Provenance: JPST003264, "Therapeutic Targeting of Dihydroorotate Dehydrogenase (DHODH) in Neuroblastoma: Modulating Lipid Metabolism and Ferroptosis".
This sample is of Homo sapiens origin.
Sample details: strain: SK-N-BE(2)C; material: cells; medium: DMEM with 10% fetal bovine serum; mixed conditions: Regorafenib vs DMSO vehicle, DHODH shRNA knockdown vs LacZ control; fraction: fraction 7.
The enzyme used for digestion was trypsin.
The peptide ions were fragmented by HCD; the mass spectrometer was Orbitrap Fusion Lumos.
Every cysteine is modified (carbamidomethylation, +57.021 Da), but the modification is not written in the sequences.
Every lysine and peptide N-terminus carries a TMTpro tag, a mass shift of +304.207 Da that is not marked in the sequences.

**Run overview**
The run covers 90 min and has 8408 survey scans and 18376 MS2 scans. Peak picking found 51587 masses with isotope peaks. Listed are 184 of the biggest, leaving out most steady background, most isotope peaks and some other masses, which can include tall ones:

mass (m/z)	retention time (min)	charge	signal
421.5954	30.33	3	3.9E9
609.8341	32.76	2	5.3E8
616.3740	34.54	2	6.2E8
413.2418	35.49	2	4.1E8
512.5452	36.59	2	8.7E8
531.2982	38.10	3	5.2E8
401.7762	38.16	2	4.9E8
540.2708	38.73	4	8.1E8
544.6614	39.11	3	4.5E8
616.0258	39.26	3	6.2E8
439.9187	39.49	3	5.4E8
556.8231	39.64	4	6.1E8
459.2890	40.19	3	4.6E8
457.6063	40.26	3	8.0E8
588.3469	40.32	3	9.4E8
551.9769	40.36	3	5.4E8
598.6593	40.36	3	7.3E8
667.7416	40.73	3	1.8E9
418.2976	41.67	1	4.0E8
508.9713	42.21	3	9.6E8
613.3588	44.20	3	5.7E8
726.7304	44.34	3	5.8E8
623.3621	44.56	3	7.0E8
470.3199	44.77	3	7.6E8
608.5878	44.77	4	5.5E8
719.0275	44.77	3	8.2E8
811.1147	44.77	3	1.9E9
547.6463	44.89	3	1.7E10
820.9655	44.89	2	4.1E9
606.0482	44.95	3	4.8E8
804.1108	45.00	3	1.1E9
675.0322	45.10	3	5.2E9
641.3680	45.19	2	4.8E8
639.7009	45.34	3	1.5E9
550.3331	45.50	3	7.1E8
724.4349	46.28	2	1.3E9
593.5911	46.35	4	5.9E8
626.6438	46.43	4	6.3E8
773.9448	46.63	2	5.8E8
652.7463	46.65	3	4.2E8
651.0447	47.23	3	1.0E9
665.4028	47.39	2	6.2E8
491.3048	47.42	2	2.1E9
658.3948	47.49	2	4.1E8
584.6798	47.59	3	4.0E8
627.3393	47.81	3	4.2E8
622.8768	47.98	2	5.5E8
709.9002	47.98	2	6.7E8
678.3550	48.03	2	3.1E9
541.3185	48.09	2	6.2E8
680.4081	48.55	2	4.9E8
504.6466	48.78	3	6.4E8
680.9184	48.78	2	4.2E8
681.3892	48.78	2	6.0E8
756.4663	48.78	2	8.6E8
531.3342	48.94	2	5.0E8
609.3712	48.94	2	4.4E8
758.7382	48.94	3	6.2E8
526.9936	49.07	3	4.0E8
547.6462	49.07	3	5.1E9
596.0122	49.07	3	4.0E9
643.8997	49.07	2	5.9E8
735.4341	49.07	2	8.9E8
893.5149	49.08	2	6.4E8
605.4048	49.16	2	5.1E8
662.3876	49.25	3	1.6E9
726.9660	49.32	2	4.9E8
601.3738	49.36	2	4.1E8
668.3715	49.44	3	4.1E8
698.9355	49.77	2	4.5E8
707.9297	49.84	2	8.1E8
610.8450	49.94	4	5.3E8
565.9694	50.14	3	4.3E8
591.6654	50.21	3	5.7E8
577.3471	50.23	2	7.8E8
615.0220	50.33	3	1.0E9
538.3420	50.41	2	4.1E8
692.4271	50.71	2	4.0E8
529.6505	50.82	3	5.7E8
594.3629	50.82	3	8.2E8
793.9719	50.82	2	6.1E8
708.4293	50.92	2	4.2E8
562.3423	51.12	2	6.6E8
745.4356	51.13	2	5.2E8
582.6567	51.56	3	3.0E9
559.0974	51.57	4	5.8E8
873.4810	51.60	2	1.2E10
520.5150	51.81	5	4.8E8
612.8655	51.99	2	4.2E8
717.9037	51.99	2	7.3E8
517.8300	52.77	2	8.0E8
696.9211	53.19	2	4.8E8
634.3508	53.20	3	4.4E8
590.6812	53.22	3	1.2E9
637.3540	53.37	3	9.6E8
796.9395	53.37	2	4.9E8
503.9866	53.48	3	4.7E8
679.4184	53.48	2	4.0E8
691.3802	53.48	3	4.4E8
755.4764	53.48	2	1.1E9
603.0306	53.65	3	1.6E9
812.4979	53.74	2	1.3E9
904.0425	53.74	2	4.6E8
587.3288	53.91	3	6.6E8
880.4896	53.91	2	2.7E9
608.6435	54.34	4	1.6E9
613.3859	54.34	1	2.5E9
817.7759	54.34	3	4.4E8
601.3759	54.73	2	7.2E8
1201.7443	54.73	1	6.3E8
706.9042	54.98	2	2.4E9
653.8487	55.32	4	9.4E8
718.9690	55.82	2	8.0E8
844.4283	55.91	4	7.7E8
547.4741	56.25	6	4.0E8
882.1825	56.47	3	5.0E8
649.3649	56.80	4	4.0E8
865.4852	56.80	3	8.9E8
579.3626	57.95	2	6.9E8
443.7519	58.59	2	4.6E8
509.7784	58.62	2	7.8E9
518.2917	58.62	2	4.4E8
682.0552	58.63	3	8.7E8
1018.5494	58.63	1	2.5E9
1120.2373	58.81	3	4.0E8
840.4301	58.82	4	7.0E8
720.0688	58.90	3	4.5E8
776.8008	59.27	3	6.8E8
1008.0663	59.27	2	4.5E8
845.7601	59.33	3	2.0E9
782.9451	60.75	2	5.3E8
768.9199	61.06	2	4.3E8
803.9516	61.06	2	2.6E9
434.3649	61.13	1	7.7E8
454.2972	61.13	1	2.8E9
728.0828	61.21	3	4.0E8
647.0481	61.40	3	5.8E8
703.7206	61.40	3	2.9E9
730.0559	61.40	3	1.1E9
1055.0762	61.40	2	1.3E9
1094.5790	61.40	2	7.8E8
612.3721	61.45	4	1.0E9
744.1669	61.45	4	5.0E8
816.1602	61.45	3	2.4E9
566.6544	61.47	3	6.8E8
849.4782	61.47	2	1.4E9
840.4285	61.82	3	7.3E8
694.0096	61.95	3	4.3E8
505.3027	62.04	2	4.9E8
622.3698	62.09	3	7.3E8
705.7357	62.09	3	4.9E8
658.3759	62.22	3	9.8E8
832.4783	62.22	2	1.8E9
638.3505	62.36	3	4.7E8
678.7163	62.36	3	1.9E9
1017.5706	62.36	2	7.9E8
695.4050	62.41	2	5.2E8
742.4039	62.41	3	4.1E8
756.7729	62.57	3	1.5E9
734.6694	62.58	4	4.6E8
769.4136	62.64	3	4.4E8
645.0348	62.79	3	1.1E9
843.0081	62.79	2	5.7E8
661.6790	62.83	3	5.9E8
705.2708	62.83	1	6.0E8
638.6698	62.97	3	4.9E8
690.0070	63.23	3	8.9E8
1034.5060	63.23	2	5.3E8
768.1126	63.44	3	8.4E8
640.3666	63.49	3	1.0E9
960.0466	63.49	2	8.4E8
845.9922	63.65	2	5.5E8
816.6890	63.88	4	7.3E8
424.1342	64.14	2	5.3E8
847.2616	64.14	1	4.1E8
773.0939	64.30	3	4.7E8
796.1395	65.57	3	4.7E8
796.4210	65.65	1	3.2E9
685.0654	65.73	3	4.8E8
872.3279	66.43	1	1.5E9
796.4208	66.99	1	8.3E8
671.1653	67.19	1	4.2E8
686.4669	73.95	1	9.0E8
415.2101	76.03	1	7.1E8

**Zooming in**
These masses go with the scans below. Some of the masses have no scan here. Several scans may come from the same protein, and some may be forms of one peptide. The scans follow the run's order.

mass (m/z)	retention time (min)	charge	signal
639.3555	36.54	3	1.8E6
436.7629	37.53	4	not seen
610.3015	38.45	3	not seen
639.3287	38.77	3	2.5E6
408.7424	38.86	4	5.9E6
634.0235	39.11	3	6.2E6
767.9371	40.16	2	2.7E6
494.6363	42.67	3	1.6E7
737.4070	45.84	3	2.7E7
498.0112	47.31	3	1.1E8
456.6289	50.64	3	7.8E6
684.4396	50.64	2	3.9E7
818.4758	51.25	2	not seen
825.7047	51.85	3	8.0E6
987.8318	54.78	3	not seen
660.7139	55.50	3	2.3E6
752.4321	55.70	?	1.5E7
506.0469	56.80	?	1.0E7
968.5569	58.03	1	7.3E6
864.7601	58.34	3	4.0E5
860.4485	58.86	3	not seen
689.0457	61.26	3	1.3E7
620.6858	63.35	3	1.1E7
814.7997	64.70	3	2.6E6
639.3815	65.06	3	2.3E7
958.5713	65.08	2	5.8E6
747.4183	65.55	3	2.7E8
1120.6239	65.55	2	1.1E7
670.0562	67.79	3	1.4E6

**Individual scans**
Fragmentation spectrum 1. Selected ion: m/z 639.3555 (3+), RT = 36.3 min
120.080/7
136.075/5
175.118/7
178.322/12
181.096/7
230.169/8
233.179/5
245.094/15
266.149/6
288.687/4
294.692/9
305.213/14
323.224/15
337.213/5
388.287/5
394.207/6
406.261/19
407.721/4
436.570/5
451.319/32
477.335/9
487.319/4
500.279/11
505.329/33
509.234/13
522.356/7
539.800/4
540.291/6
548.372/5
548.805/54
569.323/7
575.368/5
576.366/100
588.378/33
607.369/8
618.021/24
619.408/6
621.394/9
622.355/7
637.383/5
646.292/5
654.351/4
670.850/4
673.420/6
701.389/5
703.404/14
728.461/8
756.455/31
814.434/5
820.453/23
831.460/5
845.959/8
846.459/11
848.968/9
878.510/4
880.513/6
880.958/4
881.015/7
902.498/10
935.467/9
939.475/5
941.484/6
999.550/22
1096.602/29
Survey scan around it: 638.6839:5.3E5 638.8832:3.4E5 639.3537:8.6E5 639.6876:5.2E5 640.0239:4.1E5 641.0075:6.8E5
Assigned peaks: internal PM(ox) at 245.094, internal PPA at 266.149, y2^2 at 294.692, cleaved tag at 305.213, internal PPAQ at 394.207, b1 at 406.261, y4-17^2 at 407.721, y1 at 451.319, a2 at 477.335, b2-18 at 487.319, y6^2 at 500.279, b2 at 505.329, internal PPAQD at 509.234, y7-18^2 at 539.800, y7-17^2 at 540.291, a3 at 548.372, y7^2 at 548.805, b3 at 576.366, y2 at 588.378, prec-64^3 at 618.021, internal PPAQDH at 646.292, y9^2 at 670.850, b4 at 673.420, y3 at 703.404, b5-64 at 756.455, y4-17 at 814.434, b5 at 820.453, y4 at 831.460, y5 at 902.498, y6 at 999.550, y7 at 1096.602
Rank 1: TVAPM(ox)PPAQDHK
Chance of being right: 99%

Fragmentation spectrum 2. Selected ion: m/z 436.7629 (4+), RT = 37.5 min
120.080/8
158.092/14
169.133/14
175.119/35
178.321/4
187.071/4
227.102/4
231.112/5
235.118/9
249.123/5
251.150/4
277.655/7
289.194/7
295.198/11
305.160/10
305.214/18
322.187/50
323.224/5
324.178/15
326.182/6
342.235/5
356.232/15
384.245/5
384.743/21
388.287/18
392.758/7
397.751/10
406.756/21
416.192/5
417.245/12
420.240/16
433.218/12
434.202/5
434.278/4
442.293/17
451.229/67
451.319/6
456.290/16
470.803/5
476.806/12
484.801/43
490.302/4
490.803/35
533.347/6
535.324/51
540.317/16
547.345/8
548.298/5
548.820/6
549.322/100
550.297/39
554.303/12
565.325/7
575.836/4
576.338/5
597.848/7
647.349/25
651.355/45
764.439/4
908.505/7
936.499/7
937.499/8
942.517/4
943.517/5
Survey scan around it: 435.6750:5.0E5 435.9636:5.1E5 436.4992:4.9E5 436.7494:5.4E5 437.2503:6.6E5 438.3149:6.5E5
Assigned peaks: y1-17 at 158.092, y1 at 175.119, y4^2 at 277.655, cleaved tag at 305.214, y5^2 at 326.182, y3 at 417.245, b1 at 420.240, b3^2 at 490.803, b4^2 at 547.345, b2 at 548.298, y4 at 554.303, y5 at 651.355, y6 at 764.439
Rank 1: DQKLPHLER
Chance of being right: 99%

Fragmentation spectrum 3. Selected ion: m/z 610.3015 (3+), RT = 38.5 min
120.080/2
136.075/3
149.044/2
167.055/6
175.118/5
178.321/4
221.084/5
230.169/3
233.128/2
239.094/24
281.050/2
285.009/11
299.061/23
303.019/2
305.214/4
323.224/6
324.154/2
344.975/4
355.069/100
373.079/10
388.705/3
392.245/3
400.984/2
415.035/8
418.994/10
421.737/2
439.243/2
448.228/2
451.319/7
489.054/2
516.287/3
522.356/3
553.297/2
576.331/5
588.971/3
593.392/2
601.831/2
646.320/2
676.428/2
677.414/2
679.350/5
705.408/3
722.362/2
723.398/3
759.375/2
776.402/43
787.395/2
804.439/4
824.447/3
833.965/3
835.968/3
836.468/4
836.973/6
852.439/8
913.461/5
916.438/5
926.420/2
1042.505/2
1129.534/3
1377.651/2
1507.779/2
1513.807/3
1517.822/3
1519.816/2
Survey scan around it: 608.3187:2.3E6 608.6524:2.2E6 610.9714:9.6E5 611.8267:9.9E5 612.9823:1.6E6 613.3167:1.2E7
Assigned peaks: immonium F at 120.080, immonium Y at 136.075, y1 at 175.118, cleaved tag at 305.214, y6^2 at 388.705, y4 at 516.287, b2 at 553.297, prec-64^3 at 588.971, y5 at 679.350, b4-64 at 723.398, y6-17 at 759.375, y6 at 776.402, b4 at 787.395, b5-64 at 852.439, y7 at 913.461, b5 at 916.438, y8 at 1042.505, y9 at 1129.534, y11 at 1377.651
Rank 1: M(ox)TFSEHPYNNLR
Chance of being right: 99%

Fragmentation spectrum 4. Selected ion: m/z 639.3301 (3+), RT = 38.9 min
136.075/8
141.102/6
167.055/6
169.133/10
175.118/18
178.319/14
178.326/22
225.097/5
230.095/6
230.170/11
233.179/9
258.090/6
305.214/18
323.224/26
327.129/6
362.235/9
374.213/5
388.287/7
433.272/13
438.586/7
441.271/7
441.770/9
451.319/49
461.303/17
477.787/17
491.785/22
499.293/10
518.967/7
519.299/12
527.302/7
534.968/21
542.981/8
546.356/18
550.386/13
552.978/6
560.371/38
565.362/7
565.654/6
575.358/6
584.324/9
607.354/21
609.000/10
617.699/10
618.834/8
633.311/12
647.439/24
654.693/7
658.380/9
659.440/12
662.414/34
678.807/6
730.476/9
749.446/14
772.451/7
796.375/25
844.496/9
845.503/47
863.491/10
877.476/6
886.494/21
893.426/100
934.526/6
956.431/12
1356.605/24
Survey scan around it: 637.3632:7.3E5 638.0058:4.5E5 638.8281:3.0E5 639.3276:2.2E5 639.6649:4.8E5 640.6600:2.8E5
Assigned peaks: immonium Y at 136.075, y1 at 175.118, cleaved tag at 305.214, internal PDN at 327.129, b1 at 362.235, y4 at 374.213, b2 at 461.303, b3 at 560.371, y6 at 633.311, y12^2 at 678.807, b5 at 772.451, y7 at 796.375, b6 at 886.494, y8 at 893.426, y12 at 1356.605
Rank 1: GVVPDNHPYCVGAAR
Chance of being right: 99%

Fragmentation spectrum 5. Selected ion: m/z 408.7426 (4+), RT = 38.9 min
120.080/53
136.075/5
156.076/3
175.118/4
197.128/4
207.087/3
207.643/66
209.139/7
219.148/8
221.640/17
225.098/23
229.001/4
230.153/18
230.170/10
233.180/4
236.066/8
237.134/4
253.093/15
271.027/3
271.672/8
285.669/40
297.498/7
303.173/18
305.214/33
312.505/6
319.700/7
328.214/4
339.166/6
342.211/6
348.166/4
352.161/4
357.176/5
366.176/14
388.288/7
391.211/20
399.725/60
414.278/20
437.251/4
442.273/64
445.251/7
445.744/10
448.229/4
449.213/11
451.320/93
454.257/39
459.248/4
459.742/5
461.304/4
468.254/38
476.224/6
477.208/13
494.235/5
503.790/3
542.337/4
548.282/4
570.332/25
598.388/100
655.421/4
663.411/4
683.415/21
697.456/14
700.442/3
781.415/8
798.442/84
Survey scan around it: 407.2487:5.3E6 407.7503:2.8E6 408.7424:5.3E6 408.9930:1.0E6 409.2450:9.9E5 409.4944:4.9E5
Assigned peaks: immonium F at 120.080, internal HV-28 at 209.139, b1^2 at 221.640, internal DH-28 at 225.098, internal HV at 237.134, internal DH at 253.093, b2^2 at 285.669, cleaved tag at 305.214, b5^3 at 312.505, b3^2 at 342.211, internal DHV at 352.161, internal QLD at 357.176, internal LDH at 366.176, b4-17^2 at 391.211, b4^2 at 399.725, a1 at 414.278, b1 at 442.273, y1 at 451.320, b5-18^2 at 459.248, b5-17^2 at 459.742, b5^2 at 468.254, internal QLDH at 494.235, a2 at 542.337, b2 at 570.332, y2 at 598.388, a3 at 655.421, b3 at 683.415, y3 at 697.456, b4-17 at 781.415, b4 at 798.442
Rank 1: HQLDHVFK
Chance of being right: 99%

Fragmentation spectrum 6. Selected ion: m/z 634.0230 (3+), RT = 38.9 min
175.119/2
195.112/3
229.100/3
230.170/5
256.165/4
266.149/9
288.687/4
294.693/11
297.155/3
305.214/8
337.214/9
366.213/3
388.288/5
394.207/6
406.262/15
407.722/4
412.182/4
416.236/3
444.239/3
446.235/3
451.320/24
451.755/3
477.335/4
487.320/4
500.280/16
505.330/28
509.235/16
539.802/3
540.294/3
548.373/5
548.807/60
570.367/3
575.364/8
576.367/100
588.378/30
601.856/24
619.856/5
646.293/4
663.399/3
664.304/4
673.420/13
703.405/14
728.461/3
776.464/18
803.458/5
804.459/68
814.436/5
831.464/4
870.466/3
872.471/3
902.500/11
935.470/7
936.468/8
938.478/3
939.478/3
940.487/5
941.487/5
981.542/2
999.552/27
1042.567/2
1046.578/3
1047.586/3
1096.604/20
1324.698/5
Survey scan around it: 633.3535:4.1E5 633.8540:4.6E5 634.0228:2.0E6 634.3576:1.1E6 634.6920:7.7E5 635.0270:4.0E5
Relative to scan 1, the neutral mass is about 16.00 Da lighter. Recurring here: that scan's y2^2, y3, y4, y5, y6, y6^2, y7 and y7^2. Moved by the same mass: scan 1's b5 to 804.459.
Assigned peaks: internal PP at 195.112, internal PM at 229.100, internal PPA at 266.149, y2^2 at 294.693, internal PAQ at 297.155, cleaved tag at 305.214, internal PPAQ at 394.207, b1 at 406.262, y4-17^2 at 407.722, internal PAQD at 412.182, y4^2 at 416.236, y1 at 451.320, y5^2 at 451.755, a2 at 477.335, b2-18 at 487.320, y6^2 at 500.280, b2 at 505.330, internal PPAQD at 509.235, y7-18^2 at 539.802, y7-17^2 at 540.294, a3 at 548.373, y7^2 at 548.807, y2-18 at 570.367, b3 at 576.367, y2 at 588.378, internal PPAQDH at 646.293, b4 at 673.420, y3 at 703.405, a5 at 776.464, b5 at 804.459, y4-17 at 814.436, y4 at 831.464, y5 at 902.500, y6-18 at 981.542, y6 at 999.552, y7 at 1096.604, y9 at 1324.698
Rank 1: TVAPMPPAQDHK
Chance of being right: 99%

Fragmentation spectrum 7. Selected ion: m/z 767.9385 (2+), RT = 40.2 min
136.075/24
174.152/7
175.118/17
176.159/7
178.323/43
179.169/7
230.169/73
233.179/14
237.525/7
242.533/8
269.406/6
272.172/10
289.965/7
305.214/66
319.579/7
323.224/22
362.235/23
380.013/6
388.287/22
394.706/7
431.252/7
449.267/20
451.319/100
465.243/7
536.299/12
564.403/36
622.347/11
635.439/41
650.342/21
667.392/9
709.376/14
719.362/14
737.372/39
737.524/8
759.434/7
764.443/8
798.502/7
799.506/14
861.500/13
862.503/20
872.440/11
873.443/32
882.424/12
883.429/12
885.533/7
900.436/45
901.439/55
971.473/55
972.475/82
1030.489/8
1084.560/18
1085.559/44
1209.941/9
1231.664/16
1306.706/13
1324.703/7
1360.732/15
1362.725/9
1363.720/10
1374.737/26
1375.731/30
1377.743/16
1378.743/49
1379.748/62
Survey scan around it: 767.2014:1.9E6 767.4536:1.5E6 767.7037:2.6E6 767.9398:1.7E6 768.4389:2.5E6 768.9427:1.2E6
Assigned peaks: immonium Y at 136.075, cleaved tag at 305.214, b1 at 362.235, b2-18 at 431.252, b2 at 449.267, y1 at 451.319, b3 at 536.299, y2 at 564.403, a4 at 622.347, y3 at 635.439, b4 at 650.342, a5 at 709.376, b5-18 at 719.362, b5 at 737.372, y4 at 798.502, a6 at 872.440, b6-18 at 882.424, b6-18+i at 883.429, y5 at 885.533, b6 at 900.436, b7 at 971.473, b8 at 1084.560
Rank 1: GSSNSYAIK
Chance of being right: 99%

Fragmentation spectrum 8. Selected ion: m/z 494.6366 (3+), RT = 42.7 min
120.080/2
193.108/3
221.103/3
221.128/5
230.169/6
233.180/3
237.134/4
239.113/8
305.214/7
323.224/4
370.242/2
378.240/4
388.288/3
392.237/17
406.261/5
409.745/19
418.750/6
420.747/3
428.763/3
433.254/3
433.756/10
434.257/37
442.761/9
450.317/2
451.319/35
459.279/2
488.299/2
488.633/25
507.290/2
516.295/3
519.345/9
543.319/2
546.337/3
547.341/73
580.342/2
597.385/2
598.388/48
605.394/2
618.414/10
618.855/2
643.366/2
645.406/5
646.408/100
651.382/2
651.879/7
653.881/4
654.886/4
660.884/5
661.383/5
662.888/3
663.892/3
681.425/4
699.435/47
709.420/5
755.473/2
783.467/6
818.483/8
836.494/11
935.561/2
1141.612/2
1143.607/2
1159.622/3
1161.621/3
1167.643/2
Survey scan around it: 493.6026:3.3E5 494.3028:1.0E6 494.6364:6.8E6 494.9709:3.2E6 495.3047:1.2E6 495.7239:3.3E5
Assigned peaks: immonium F at 120.080, internal HT-18 at 221.103, internal VH at 237.134, internal HT at 239.113, cleaved tag at 305.214, b4^2 at 392.237, a1 at 406.261, y4-18^2 at 409.745, y4^2 at 418.750, b5-18^2 at 433.756, b1 at 434.257, b5^2 at 442.761, y1 at 451.319, y5-18^2 at 459.279, prec-18^3 at 488.633, b6-18^2 at 507.290, b6^2 at 516.295, a2 at 519.345, b2 at 547.341, y2 at 598.388, a3 at 618.414, b3 at 646.408, y3-18 at 681.425, y3 at 699.435, a4 at 755.473, b4 at 783.467, y4-18 at 818.483, y4 at 836.494, y5 at 935.561
Rank 1: EIVHTFK
Chance of being right: 99%

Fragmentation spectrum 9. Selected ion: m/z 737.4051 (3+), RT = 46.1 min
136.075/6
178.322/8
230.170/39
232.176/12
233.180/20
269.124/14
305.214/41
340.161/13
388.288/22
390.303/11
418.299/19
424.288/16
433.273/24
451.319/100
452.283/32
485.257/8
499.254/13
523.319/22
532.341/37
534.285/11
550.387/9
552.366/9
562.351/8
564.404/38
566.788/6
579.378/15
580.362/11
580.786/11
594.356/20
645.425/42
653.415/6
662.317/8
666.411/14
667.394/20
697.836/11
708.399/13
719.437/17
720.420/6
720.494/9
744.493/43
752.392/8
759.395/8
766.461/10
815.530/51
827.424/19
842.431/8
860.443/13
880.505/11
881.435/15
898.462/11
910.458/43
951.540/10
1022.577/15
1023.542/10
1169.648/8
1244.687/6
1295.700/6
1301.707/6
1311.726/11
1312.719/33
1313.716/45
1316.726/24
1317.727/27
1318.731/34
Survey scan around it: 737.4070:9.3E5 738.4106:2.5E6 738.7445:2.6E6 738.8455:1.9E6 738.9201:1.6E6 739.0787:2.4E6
Assigned peaks: internal PGN at 269.124, cleaved tag at 305.214, internal APGN at 340.161, b1 at 433.273, y1 at 451.319, b2 at 532.341, y2-18 at 562.351, y2 at 580.362, b3 at 645.425, y3 at 667.394, b4 at 744.493, b5 at 815.530, y4 at 827.424, y5-17 at 881.435, y5 at 898.462
Rank 1: QVLVAPGNAGTACSEK
Chance of being right: 99%

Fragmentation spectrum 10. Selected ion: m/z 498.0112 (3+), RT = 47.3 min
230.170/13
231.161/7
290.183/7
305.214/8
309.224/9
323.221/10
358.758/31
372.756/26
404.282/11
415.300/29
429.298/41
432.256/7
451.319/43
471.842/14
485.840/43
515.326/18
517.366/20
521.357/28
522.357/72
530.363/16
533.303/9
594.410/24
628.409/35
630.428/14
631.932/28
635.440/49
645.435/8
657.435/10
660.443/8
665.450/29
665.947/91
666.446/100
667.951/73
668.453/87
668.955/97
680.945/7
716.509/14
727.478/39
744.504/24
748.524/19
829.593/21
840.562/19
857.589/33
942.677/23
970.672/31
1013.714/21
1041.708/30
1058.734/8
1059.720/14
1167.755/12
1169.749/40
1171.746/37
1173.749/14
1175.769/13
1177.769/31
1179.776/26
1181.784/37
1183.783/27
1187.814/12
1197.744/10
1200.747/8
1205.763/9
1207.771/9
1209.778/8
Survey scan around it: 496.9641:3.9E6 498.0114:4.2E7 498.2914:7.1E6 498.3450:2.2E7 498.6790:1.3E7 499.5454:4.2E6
Assigned peaks: b1^2 at 231.161, cleaved tag at 305.214, b3^2 at 323.221, b4^2 at 372.756, b5^2 at 429.298, y1 at 451.319, b6^2 at 485.840, b2-17 at 515.326, b7^2 at 521.357, y2 at 522.357, b3-17 at 628.409, y3 at 635.440, b3 at 645.435, a4 at 716.509, b4-17 at 727.478, b4 at 744.504, y4 at 748.524, a5 at 829.593, b5-17 at 840.562, b5 at 857.589, a6 at 942.677, b6 at 970.672, a7 at 1013.714, b7 at 1041.708
Rank 1: RALVILAK
Chance of being right: 99%

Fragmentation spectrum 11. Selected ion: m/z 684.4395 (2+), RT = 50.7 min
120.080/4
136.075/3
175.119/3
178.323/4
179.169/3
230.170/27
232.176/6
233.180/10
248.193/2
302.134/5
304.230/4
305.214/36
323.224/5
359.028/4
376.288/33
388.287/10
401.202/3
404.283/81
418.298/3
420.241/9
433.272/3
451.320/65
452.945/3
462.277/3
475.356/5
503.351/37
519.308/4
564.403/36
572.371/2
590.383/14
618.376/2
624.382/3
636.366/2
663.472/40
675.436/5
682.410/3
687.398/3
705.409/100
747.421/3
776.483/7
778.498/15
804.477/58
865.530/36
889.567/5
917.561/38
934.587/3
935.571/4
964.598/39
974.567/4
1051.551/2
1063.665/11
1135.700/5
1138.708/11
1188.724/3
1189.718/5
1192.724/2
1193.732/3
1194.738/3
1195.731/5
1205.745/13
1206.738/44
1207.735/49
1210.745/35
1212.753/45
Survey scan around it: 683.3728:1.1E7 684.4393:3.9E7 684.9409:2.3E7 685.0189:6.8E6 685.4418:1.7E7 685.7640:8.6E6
Assigned peaks: internal VSD at 302.134, cleaved tag at 305.214, a1 at 376.288, internal VSDV at 401.202, b1 at 404.283, y5^2 at 433.272, y1 at 451.320, a2 at 475.356, b2 at 503.351, y2 at 564.403, b3-18 at 572.371, b3 at 590.383, y3 at 663.472, prec-18^2 at 675.436, b4-18 at 687.398, b4 at 705.409, a5 at 776.483, y4 at 778.498, b5 at 804.477, y5 at 865.530, a6 at 889.567, b6 at 917.561, y6 at 964.598
Rank 1: VVSDVLK
Chance of being right: 99%

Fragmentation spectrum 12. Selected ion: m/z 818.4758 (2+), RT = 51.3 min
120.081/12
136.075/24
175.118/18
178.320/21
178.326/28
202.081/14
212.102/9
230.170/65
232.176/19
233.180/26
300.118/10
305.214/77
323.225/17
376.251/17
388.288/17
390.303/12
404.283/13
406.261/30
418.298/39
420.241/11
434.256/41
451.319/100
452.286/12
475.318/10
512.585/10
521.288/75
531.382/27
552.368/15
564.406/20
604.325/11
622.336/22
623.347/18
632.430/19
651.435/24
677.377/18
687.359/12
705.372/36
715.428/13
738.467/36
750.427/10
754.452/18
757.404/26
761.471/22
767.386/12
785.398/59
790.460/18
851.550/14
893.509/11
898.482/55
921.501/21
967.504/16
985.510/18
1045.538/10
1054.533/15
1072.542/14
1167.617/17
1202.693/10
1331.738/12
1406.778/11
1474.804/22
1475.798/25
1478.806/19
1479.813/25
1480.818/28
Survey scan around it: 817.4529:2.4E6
Assigned peaks: immonium Y at 136.075, cleaved tag at 305.214, a1 at 406.261, b1 at 434.256, y1 at 451.319, b2 at 521.288, y2 at 564.406, b3-18 at 604.325, b3 at 622.336, y3 at 651.435, y4 at 738.467, a4 at 757.404, b4-18 at 767.386, b4 at 785.398, y5 at 851.550, b5 at 898.482, b6-18 at 967.504, b6 at 985.510, b7-18 at 1054.533, b7 at 1072.542, b8-18 at 1167.617, y8 at 1202.693
Rank 1: ESTYLSSLK
Chance of being right: 99%

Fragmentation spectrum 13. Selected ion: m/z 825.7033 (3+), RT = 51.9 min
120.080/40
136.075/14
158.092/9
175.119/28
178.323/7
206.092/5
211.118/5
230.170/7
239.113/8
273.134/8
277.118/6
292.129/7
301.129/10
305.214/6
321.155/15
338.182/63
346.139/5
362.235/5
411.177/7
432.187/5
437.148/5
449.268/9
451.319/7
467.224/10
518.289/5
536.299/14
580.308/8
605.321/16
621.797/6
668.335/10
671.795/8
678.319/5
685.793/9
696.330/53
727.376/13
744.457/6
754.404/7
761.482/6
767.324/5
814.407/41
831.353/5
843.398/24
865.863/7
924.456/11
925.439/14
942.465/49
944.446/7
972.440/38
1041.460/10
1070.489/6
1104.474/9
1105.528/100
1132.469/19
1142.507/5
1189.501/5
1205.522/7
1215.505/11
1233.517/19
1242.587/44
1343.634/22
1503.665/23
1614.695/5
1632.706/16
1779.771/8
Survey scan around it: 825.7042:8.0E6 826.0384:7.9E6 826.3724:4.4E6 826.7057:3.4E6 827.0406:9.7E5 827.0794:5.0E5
Assigned peaks: immonium F at 120.080, immonium Y at 136.075, y1-17 at 158.092, y1 at 175.119, internal TH-28 at 211.118, internal TH at 239.113, internal HY-28 at 273.134, internal FE at 277.118, internal YQ at 292.129, internal HY at 301.129, cleaved tag at 305.214, y2-17 at 321.155, y2 at 338.182, b1 at 362.235, internal CFE at 437.148, b2 at 449.268, y3 at 467.224, b3-18 at 518.289, b3 at 536.299, y4 at 580.308, y9^2 at 621.797, a4 at 668.335, b4-18 at 678.319, b9^2 at 685.793, b4 at 696.330, y5 at 727.376, b10^2 at 767.324, y6 at 814.407, b11^2 at 831.353, b5 at 843.398, b12-18^2 at 865.863, y7-18 at 924.456, y7-17 at 925.439, y7 at 942.465, a6 at 944.446, b6 at 972.440, a7 at 1104.474, y8 at 1105.528, b7 at 1132.469, a8 at 1205.522, b8-18 at 1215.505, b8 at 1233.517, y9 at 1242.587, y10 at 1343.634, y11 at 1503.665, y12-18 at 1614.695, y12 at 1632.706, y13 at 1779.771
Rank 1: GSSCFECTHYQSFLEYR
Chance of being right: 99%

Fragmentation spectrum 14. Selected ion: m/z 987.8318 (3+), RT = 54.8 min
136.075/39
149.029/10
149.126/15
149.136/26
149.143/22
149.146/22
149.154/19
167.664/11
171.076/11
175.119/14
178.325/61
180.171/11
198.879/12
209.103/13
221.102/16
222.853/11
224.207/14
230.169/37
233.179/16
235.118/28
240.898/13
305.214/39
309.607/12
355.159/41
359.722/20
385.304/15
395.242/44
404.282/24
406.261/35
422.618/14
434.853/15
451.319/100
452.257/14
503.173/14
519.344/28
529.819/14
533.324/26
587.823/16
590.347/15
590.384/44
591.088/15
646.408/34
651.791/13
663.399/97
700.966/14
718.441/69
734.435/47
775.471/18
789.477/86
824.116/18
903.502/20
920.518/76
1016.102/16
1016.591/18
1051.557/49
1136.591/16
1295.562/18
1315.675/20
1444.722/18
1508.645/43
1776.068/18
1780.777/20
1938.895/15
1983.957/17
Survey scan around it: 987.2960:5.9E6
Assigned peaks: immonium Y at 136.075, internal HP at 235.118, cleaved tag at 305.214, internal PEQ at 355.159, b1 at 406.261, y1 at 451.319, b2 at 519.344, b3 at 590.384, y3 at 663.399, b4 at 718.441, y4 at 734.435, b5 at 789.477, b6 at 920.518, b7 at 1051.557, y7-18 at 1136.591, b9 at 1315.675
Rank 1: TLAQAMMYTQHPEQYEAPDK at M+1
Chance of being right: 98%

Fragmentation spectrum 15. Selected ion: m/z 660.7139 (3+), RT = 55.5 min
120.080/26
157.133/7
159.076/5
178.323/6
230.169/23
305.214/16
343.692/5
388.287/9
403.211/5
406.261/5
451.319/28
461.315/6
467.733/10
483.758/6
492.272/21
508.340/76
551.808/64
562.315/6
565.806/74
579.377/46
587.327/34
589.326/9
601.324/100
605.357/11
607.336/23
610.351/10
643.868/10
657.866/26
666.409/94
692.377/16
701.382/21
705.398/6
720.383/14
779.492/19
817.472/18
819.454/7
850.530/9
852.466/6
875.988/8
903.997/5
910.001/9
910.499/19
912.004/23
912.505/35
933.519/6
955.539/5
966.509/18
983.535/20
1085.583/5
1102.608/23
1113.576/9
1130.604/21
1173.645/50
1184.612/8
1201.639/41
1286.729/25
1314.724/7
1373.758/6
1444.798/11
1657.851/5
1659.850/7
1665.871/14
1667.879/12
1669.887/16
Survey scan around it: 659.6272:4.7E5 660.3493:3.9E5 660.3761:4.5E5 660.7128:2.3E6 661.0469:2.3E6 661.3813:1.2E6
Assigned peaks: immonium F at 120.080, internal SA at 159.076, cleaved tag at 305.214, y1 at 451.319, b1 at 461.315, b7-17^2 at 483.758, b7^2 at 492.272, y2 at 508.340, b8^2 at 565.806, y3 at 579.377, b9^2 at 601.324, b10^2 at 657.866, y4 at 666.409, b11-18^2 at 692.377, b11^2 at 701.382, b4-17 at 705.398, y5 at 779.492, y6 at 850.530, b5-17 at 852.466, a7 at 955.539, b7-17 at 966.509, b7 at 983.535, a8 at 1102.608, b8-17 at 1113.576, b8 at 1130.604, a9 at 1173.645, b9-17 at 1184.612, b9 at 1201.639, a10 at 1286.729, b10 at 1314.724, y12-18 at 1444.798
Rank 1: RGFGFGGFAISAGK
Chance of being right: 99%

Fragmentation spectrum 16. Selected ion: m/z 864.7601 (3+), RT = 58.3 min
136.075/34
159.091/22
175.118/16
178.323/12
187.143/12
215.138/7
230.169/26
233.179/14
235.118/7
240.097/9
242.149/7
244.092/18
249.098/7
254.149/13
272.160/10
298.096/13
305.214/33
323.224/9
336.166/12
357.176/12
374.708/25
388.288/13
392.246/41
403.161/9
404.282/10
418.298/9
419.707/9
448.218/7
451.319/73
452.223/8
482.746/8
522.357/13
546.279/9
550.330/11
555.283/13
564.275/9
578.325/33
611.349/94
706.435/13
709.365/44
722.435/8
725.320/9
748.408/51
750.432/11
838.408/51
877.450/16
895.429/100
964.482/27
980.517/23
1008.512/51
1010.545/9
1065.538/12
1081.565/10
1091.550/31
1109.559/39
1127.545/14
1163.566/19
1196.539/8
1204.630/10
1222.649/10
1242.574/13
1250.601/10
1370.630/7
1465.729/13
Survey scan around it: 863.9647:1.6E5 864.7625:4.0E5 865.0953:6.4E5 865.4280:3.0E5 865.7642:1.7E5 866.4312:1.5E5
Assigned peaks: immonium Y at 136.075, immonium W at 159.091, internal LT-28 at 187.143, internal LT at 215.138, internal LQ at 242.149, internal QD at 244.092, internal GLT-18 at 254.149, internal GLT at 272.160, internal HC at 298.096, cleaved tag at 305.214, internal LQD at 357.176, y3^2 at 374.708, b1 at 392.246, y1 at 451.319, y5^2 at 482.746, a2 at 550.330, y6^2 at 564.275, b2 at 578.325, y2 at 611.349, b3 at 709.365, y3 at 748.408, b4 at 838.408, y4 at 877.450, b5 at 895.429, y5 at 964.482, a6 at 980.517, b6 at 1008.512, a7 at 1081.565, b7-18 at 1091.550, b7 at 1109.559, y6 at 1127.545, b8-18 at 1204.630, b8 at 1222.649, y7 at 1242.574, y8 at 1370.630, b10 at 1465.729
Rank 1: SWMEGLTLQDYSEHCK
Chance of being right: 99%

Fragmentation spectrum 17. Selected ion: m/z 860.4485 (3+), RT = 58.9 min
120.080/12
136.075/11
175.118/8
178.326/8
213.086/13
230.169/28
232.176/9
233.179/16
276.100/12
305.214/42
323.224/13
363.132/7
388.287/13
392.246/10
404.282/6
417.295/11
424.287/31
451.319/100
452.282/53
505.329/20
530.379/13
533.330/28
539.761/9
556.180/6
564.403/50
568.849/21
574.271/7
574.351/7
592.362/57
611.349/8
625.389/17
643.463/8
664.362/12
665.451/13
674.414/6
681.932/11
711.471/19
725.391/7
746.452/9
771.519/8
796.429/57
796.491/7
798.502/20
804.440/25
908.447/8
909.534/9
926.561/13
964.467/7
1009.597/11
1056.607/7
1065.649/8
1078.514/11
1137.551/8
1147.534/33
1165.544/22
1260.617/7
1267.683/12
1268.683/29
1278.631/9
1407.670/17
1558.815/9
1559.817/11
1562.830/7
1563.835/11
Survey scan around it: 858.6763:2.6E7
Assigned peaks: immonium F at 120.080, internal PD at 213.086, internal M(ox)Q at 276.100, cleaved tag at 305.214, internal M(ox)QS at 363.132, b1 at 392.246, y1 at 451.319, b2 at 505.329, y2 at 564.403, b3-18 at 574.351, b3 at 592.362, y3 at 711.471, y4 at 798.502, b5 at 804.440, y5-17 at 909.534, y5 at 926.561, b6 at 964.467, y6-64 at 1009.597, b8 at 1078.514, a9 at 1137.551, b9-18 at 1147.534, b9 at 1165.544, b10-18 at 1260.617, b10 at 1278.631, b11 at 1407.670
Rank 1: SLSPDCGGSIEVM(ox)QSFLK
Chance of being right: 99%

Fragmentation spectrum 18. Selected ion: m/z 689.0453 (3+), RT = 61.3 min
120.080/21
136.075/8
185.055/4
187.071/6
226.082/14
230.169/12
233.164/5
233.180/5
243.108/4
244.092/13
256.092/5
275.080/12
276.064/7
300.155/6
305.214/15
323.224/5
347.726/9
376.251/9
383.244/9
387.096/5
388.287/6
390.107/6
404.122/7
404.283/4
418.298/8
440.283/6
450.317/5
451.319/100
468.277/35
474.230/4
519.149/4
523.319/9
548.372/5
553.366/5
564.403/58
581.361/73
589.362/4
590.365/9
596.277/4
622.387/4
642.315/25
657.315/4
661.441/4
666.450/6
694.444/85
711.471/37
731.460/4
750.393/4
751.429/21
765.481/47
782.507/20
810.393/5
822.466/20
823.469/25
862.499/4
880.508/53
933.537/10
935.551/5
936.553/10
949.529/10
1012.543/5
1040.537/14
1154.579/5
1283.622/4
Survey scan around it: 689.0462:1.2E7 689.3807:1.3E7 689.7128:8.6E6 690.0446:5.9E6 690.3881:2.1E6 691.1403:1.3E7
Assigned peaks: immonium F at 120.080, immonium Y at 136.075, internal AD at 187.071, internal NE-18 at 226.082, internal NE at 244.092, internal CN at 275.080, internal DC at 276.064, internal LAD at 300.155, cleaved tag at 305.214, y3-17^2 at 347.726, y4-17^2 at 383.244, internal DCN at 390.107, internal CNE at 404.122, a1 at 440.283, y1 at 451.319, b1 at 468.277, internal DCNE at 519.149, a2 at 553.366, y2 at 564.403, b2 at 581.361, y8-17^2 at 642.315, a3 at 666.450, b3 at 694.444, y3 at 711.471, b4 at 765.481, y4 at 782.507, b5-18 at 862.499, b5 at 880.508, a6 at 1012.543, b6 at 1040.537, b7 at 1154.579, b8 at 1283.622
Rank 1: YLLADCNEAFIK
Chance of being right: 99%

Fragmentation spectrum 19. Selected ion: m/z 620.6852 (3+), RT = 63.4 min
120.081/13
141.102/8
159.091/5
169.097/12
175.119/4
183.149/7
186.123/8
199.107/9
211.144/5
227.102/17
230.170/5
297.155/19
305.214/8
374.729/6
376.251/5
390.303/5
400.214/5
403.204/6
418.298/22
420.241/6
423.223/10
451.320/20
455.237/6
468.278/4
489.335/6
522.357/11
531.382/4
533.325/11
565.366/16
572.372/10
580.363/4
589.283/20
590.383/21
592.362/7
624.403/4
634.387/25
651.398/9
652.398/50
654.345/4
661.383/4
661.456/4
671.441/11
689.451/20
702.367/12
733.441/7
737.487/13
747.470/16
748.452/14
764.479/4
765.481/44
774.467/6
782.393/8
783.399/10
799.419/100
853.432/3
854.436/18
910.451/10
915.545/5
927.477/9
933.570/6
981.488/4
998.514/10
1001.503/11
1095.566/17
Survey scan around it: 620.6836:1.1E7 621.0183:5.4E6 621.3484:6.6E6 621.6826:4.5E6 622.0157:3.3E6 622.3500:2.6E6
Assigned peaks: immonium F at 120.081, internal PA-28 at 141.102, immonium W at 159.091, internal PA at 169.097, y1 at 175.119, internal LP-28 at 183.149, internal LP at 211.144, internal PAQ at 297.155, cleaved tag at 305.214, a1 at 390.303, y6^2 at 400.214, y3 at 403.204, b1 at 418.298, b2 at 565.366, y4 at 589.283, a3 at 624.403, b3-18 at 634.387, b3 at 652.398, y5 at 702.367, a4 at 737.487, b4-18 at 747.470, b4 at 765.481, y6-17 at 782.393, y6 at 799.419, y7-17 at 910.451, y7 at 927.477, b6 at 933.570, y8-17 at 981.488, y8 at 998.514, y9 at 1095.566
Rank 1: LFSLPAQPLWNNR
Chance of being right: 99%

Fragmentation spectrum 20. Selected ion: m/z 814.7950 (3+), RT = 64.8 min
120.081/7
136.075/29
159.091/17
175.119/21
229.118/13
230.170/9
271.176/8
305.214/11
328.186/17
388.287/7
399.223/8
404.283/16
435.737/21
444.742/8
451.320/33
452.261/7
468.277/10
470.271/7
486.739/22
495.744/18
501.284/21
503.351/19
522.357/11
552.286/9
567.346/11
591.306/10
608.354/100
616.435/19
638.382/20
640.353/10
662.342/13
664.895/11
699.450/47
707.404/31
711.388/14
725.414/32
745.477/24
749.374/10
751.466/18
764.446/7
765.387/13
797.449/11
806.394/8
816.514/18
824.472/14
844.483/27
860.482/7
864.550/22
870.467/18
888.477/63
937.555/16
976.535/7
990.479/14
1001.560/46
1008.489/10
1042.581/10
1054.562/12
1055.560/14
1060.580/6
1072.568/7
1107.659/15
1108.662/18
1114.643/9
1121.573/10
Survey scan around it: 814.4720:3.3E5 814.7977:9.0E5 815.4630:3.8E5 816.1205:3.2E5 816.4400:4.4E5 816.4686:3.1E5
Assigned peaks: immonium F at 120.081, cleaved tag at 305.214, b1 at 404.283, y1 at 451.320, b3 at 638.382, b4 at 751.466, b5 at 864.550, y14^2 at 976.535
Rank 1: VSFLIPECGILSEELK
Chance of being right: 90%

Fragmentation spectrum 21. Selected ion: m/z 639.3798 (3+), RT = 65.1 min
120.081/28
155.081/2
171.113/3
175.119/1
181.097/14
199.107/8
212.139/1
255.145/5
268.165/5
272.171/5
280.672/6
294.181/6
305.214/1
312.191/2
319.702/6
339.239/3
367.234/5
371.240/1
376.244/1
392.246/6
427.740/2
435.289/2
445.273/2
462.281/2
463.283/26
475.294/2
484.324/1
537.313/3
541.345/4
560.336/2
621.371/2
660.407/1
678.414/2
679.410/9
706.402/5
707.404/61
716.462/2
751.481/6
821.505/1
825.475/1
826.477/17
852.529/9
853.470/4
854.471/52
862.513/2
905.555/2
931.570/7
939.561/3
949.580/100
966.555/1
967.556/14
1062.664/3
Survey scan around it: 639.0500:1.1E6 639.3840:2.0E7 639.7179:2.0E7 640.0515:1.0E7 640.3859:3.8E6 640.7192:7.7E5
Assigned peaks: immonium F at 120.081, internal PG at 155.081, internal GL at 171.113, y1 at 175.119, internal PT-18 at 181.097, internal PT at 199.107, y2-17 at 255.145, internal IPG at 268.165, y2 at 272.171, internal IPT-18 at 294.181, cleaved tag at 305.214, internal IPT at 312.191, y6^2 at 319.702, internal PGLV at 367.234, y3 at 371.240, y7^2 at 376.244, b1 at 392.246, a2 at 435.289, b2-18 at 445.273, b2 at 463.283, y9^2 at 475.294, y4 at 484.324, y5 at 541.345, b3 at 560.336, y6-17 at 621.371, a4 at 679.410, b4 at 707.404, y7 at 751.481, a5 at 826.477, y8 at 852.529, b5 at 854.471, y9-18 at 931.570, a6 at 939.561, y9 at 949.580, b6 at 967.556, y10 at 1062.664
Rank 1: SAPFFIPTIPGLVPR
Chance of being right: 99%

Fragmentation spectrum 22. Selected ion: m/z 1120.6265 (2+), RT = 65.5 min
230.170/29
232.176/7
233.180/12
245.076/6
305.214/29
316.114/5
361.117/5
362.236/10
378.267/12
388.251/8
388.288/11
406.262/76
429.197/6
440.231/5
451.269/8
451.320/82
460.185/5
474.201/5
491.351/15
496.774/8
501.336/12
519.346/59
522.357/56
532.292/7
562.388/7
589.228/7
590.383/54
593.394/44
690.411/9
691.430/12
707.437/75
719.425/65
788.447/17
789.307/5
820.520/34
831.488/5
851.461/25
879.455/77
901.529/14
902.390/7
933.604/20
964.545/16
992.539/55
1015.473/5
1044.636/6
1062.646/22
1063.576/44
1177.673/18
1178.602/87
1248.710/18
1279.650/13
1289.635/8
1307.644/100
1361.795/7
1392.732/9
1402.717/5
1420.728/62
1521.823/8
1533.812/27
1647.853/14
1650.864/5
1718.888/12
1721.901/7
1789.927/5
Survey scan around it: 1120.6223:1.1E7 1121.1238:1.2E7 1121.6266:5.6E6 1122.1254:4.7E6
Assigned peaks: internal DE at 245.076, cleaved tag at 305.214, internal ADE at 316.114, internal AEC at 361.117, a1 at 378.267, b1 at 406.262, internal LADE at 429.197, y1 at 451.320, internal CLAD at 460.185, internal IAEC at 474.201, a2 at 491.351, b2-18 at 501.336, b2 at 519.346, y2 at 522.357, a3 at 562.388, b3 at 590.383, y3 at 593.394, y4-17 at 690.411, a4 at 691.430, y4 at 707.437, b4 at 719.425, y5 at 820.520, a5 at 851.461, b5 at 879.455, y6 at 933.604, a6 at 964.545, b6 at 992.539, y7-18 at 1044.636, y7 at 1062.646, b7 at 1063.576, y8 at 1177.673, b8 at 1178.602, y9 at 1248.710, a9 at 1279.650, b9-18 at 1289.635, b9 at 1307.644, y10 at 1361.795, a10 at 1392.732, b10-18 at 1402.717, b10 at 1420.728, y11 at 1521.823, b11 at 1533.812, b12 at 1647.853, y12 at 1650.864, b13 at 1718.888, y13 at 1721.901, b14 at 1789.927
Rank 1: TIAECLADELINAAK
Chance of being right: 99%

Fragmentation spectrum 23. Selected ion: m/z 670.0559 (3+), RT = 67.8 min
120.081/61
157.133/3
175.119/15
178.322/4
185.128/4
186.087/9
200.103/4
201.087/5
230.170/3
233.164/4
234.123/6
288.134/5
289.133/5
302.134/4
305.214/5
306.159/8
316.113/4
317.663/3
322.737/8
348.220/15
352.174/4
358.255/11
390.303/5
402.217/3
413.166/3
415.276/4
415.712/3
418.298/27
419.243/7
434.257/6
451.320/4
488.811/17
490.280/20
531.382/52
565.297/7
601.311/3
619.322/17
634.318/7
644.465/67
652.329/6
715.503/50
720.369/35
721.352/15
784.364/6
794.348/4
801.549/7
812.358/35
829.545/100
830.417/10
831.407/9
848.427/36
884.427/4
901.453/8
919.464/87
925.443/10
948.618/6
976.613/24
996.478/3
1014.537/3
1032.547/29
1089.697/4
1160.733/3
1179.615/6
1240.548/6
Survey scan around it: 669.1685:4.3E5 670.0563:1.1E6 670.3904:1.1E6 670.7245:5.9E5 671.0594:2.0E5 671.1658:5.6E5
Assigned peaks: immonium F at 120.081, internal LA-28 at 157.133, y1 at 175.119, internal LA at 185.128, internal AN at 186.087, internal AQ at 200.103, internal EA at 201.087, y2-17 at 289.133, internal TEA at 302.134, cleaved tag at 305.214, y2 at 306.159, y6-17^2 at 352.174, a1 at 390.303, y3-17 at 402.217, y7-18^2 at 415.712, b1 at 418.298, y3 at 419.243, y4 at 490.280, b2 at 531.382, y5-18 at 601.311, y5 at 619.322, b3 at 644.465, b4 at 715.503, y6 at 720.369, a5 at 801.549, b5 at 829.545, y7-18 at 830.417, y7-17 at 831.407, y7 at 848.427, y8-18 at 901.453, y8 at 919.464, a6 at 948.618, b6 at 976.613, y9-18 at 1014.537, y9 at 1032.547, b7 at 1089.697, b8 at 1160.733, y10 at 1179.615
Rank 1: ILLANFLAQTEALMR
Chance of being right: 99%

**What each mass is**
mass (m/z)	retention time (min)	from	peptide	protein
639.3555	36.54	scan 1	TVAPM(ox)PPAQDHK	GART
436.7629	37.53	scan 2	DQKLPHLER	GART
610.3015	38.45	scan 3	M(ox)TFSEHPYNNLR	CDK11A (or a close relative)
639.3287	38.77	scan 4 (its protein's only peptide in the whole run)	GVVPDNHPYCVGAAR	HACL1 (rests on one peptide)
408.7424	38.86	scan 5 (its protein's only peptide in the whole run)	HQLDHVFK	CLUH (rests on one peptide)
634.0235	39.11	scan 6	TVAPMPPAQDHK	GART
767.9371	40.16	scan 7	GSSNSYAIK	RPS5
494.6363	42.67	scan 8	EIVHTFK	WDR36
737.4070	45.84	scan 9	QVLVAPGNAGTACSEK	GART
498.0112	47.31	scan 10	RALVILAK	PARK7
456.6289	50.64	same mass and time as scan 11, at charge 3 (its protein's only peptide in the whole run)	VVSDVLK	MAB21L1 (or a close relative) (rests on one peptide)
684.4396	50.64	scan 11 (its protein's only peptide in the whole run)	VVSDVLK	MAB21L1 (or a close relative) (rests on one peptide)
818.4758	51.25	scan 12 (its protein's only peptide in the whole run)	ESTYLSSLK	NAB2 (rests on one peptide)
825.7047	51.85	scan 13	GSSCFECTHYQSFLEYR	COMT
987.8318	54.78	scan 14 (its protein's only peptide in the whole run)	TLAQAMMYTQHPEQYEAPDK at M+1	TNPO2 (rests on one peptide)
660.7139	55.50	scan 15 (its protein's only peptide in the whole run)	RGFGFGGFAISAGK	DDX42 (rests on one peptide)
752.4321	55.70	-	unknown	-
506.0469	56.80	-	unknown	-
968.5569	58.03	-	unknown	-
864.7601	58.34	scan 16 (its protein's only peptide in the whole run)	SWMEGLTLQDYSEHCK	PSMD14 (rests on one peptide)
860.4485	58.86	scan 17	SLSPDCGGSIEVM(ox)QSFLK	WDR36
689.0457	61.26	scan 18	YLLADCNEAFIK	RAD21
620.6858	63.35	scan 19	LFSLPAQPLWNNR	RAD21
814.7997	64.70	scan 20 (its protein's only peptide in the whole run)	VSFLIPECGILSEELK	RPP40 (rests on one peptide)
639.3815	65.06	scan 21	SAPFFIPTIPGLVPR	WDR36
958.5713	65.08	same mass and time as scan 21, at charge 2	SAPFFIPTIPGLVPR	WDR36
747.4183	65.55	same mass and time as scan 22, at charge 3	TIAECLADELINAAK	RPS5
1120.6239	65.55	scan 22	TIAECLADELINAAK	RPS5
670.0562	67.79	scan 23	ILLANFLAQTEALMR	GPI

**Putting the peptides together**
- Scans 1, 2, 6 and 9: 3 peptides of Trifunctional purine biosynthetic protein adenosine-3 (GART, P22102). These scans cover residues 29-44, 208-219 and 596-604 of its 1010 residues.
- Scans 7 and 22: 2 peptides of Small ribosomal subunit protein uS7 (RPS5, P46782). These scans cover residues 168-191 of its 204 residues.
- Scans 8, 17 and 21: 3 peptides of WD repeat-containing protein 36 (WDR36, Q8NI36). These scans cover residues 97-103, 730-744 and 805-822 of its 895 residues.
- Scans 18 and 19: 2 peptides of Double-strand-break repair protein rad21 homolog (RAD21, O60216). These scans cover residues 73-84 and 372-384 of its 631 residues.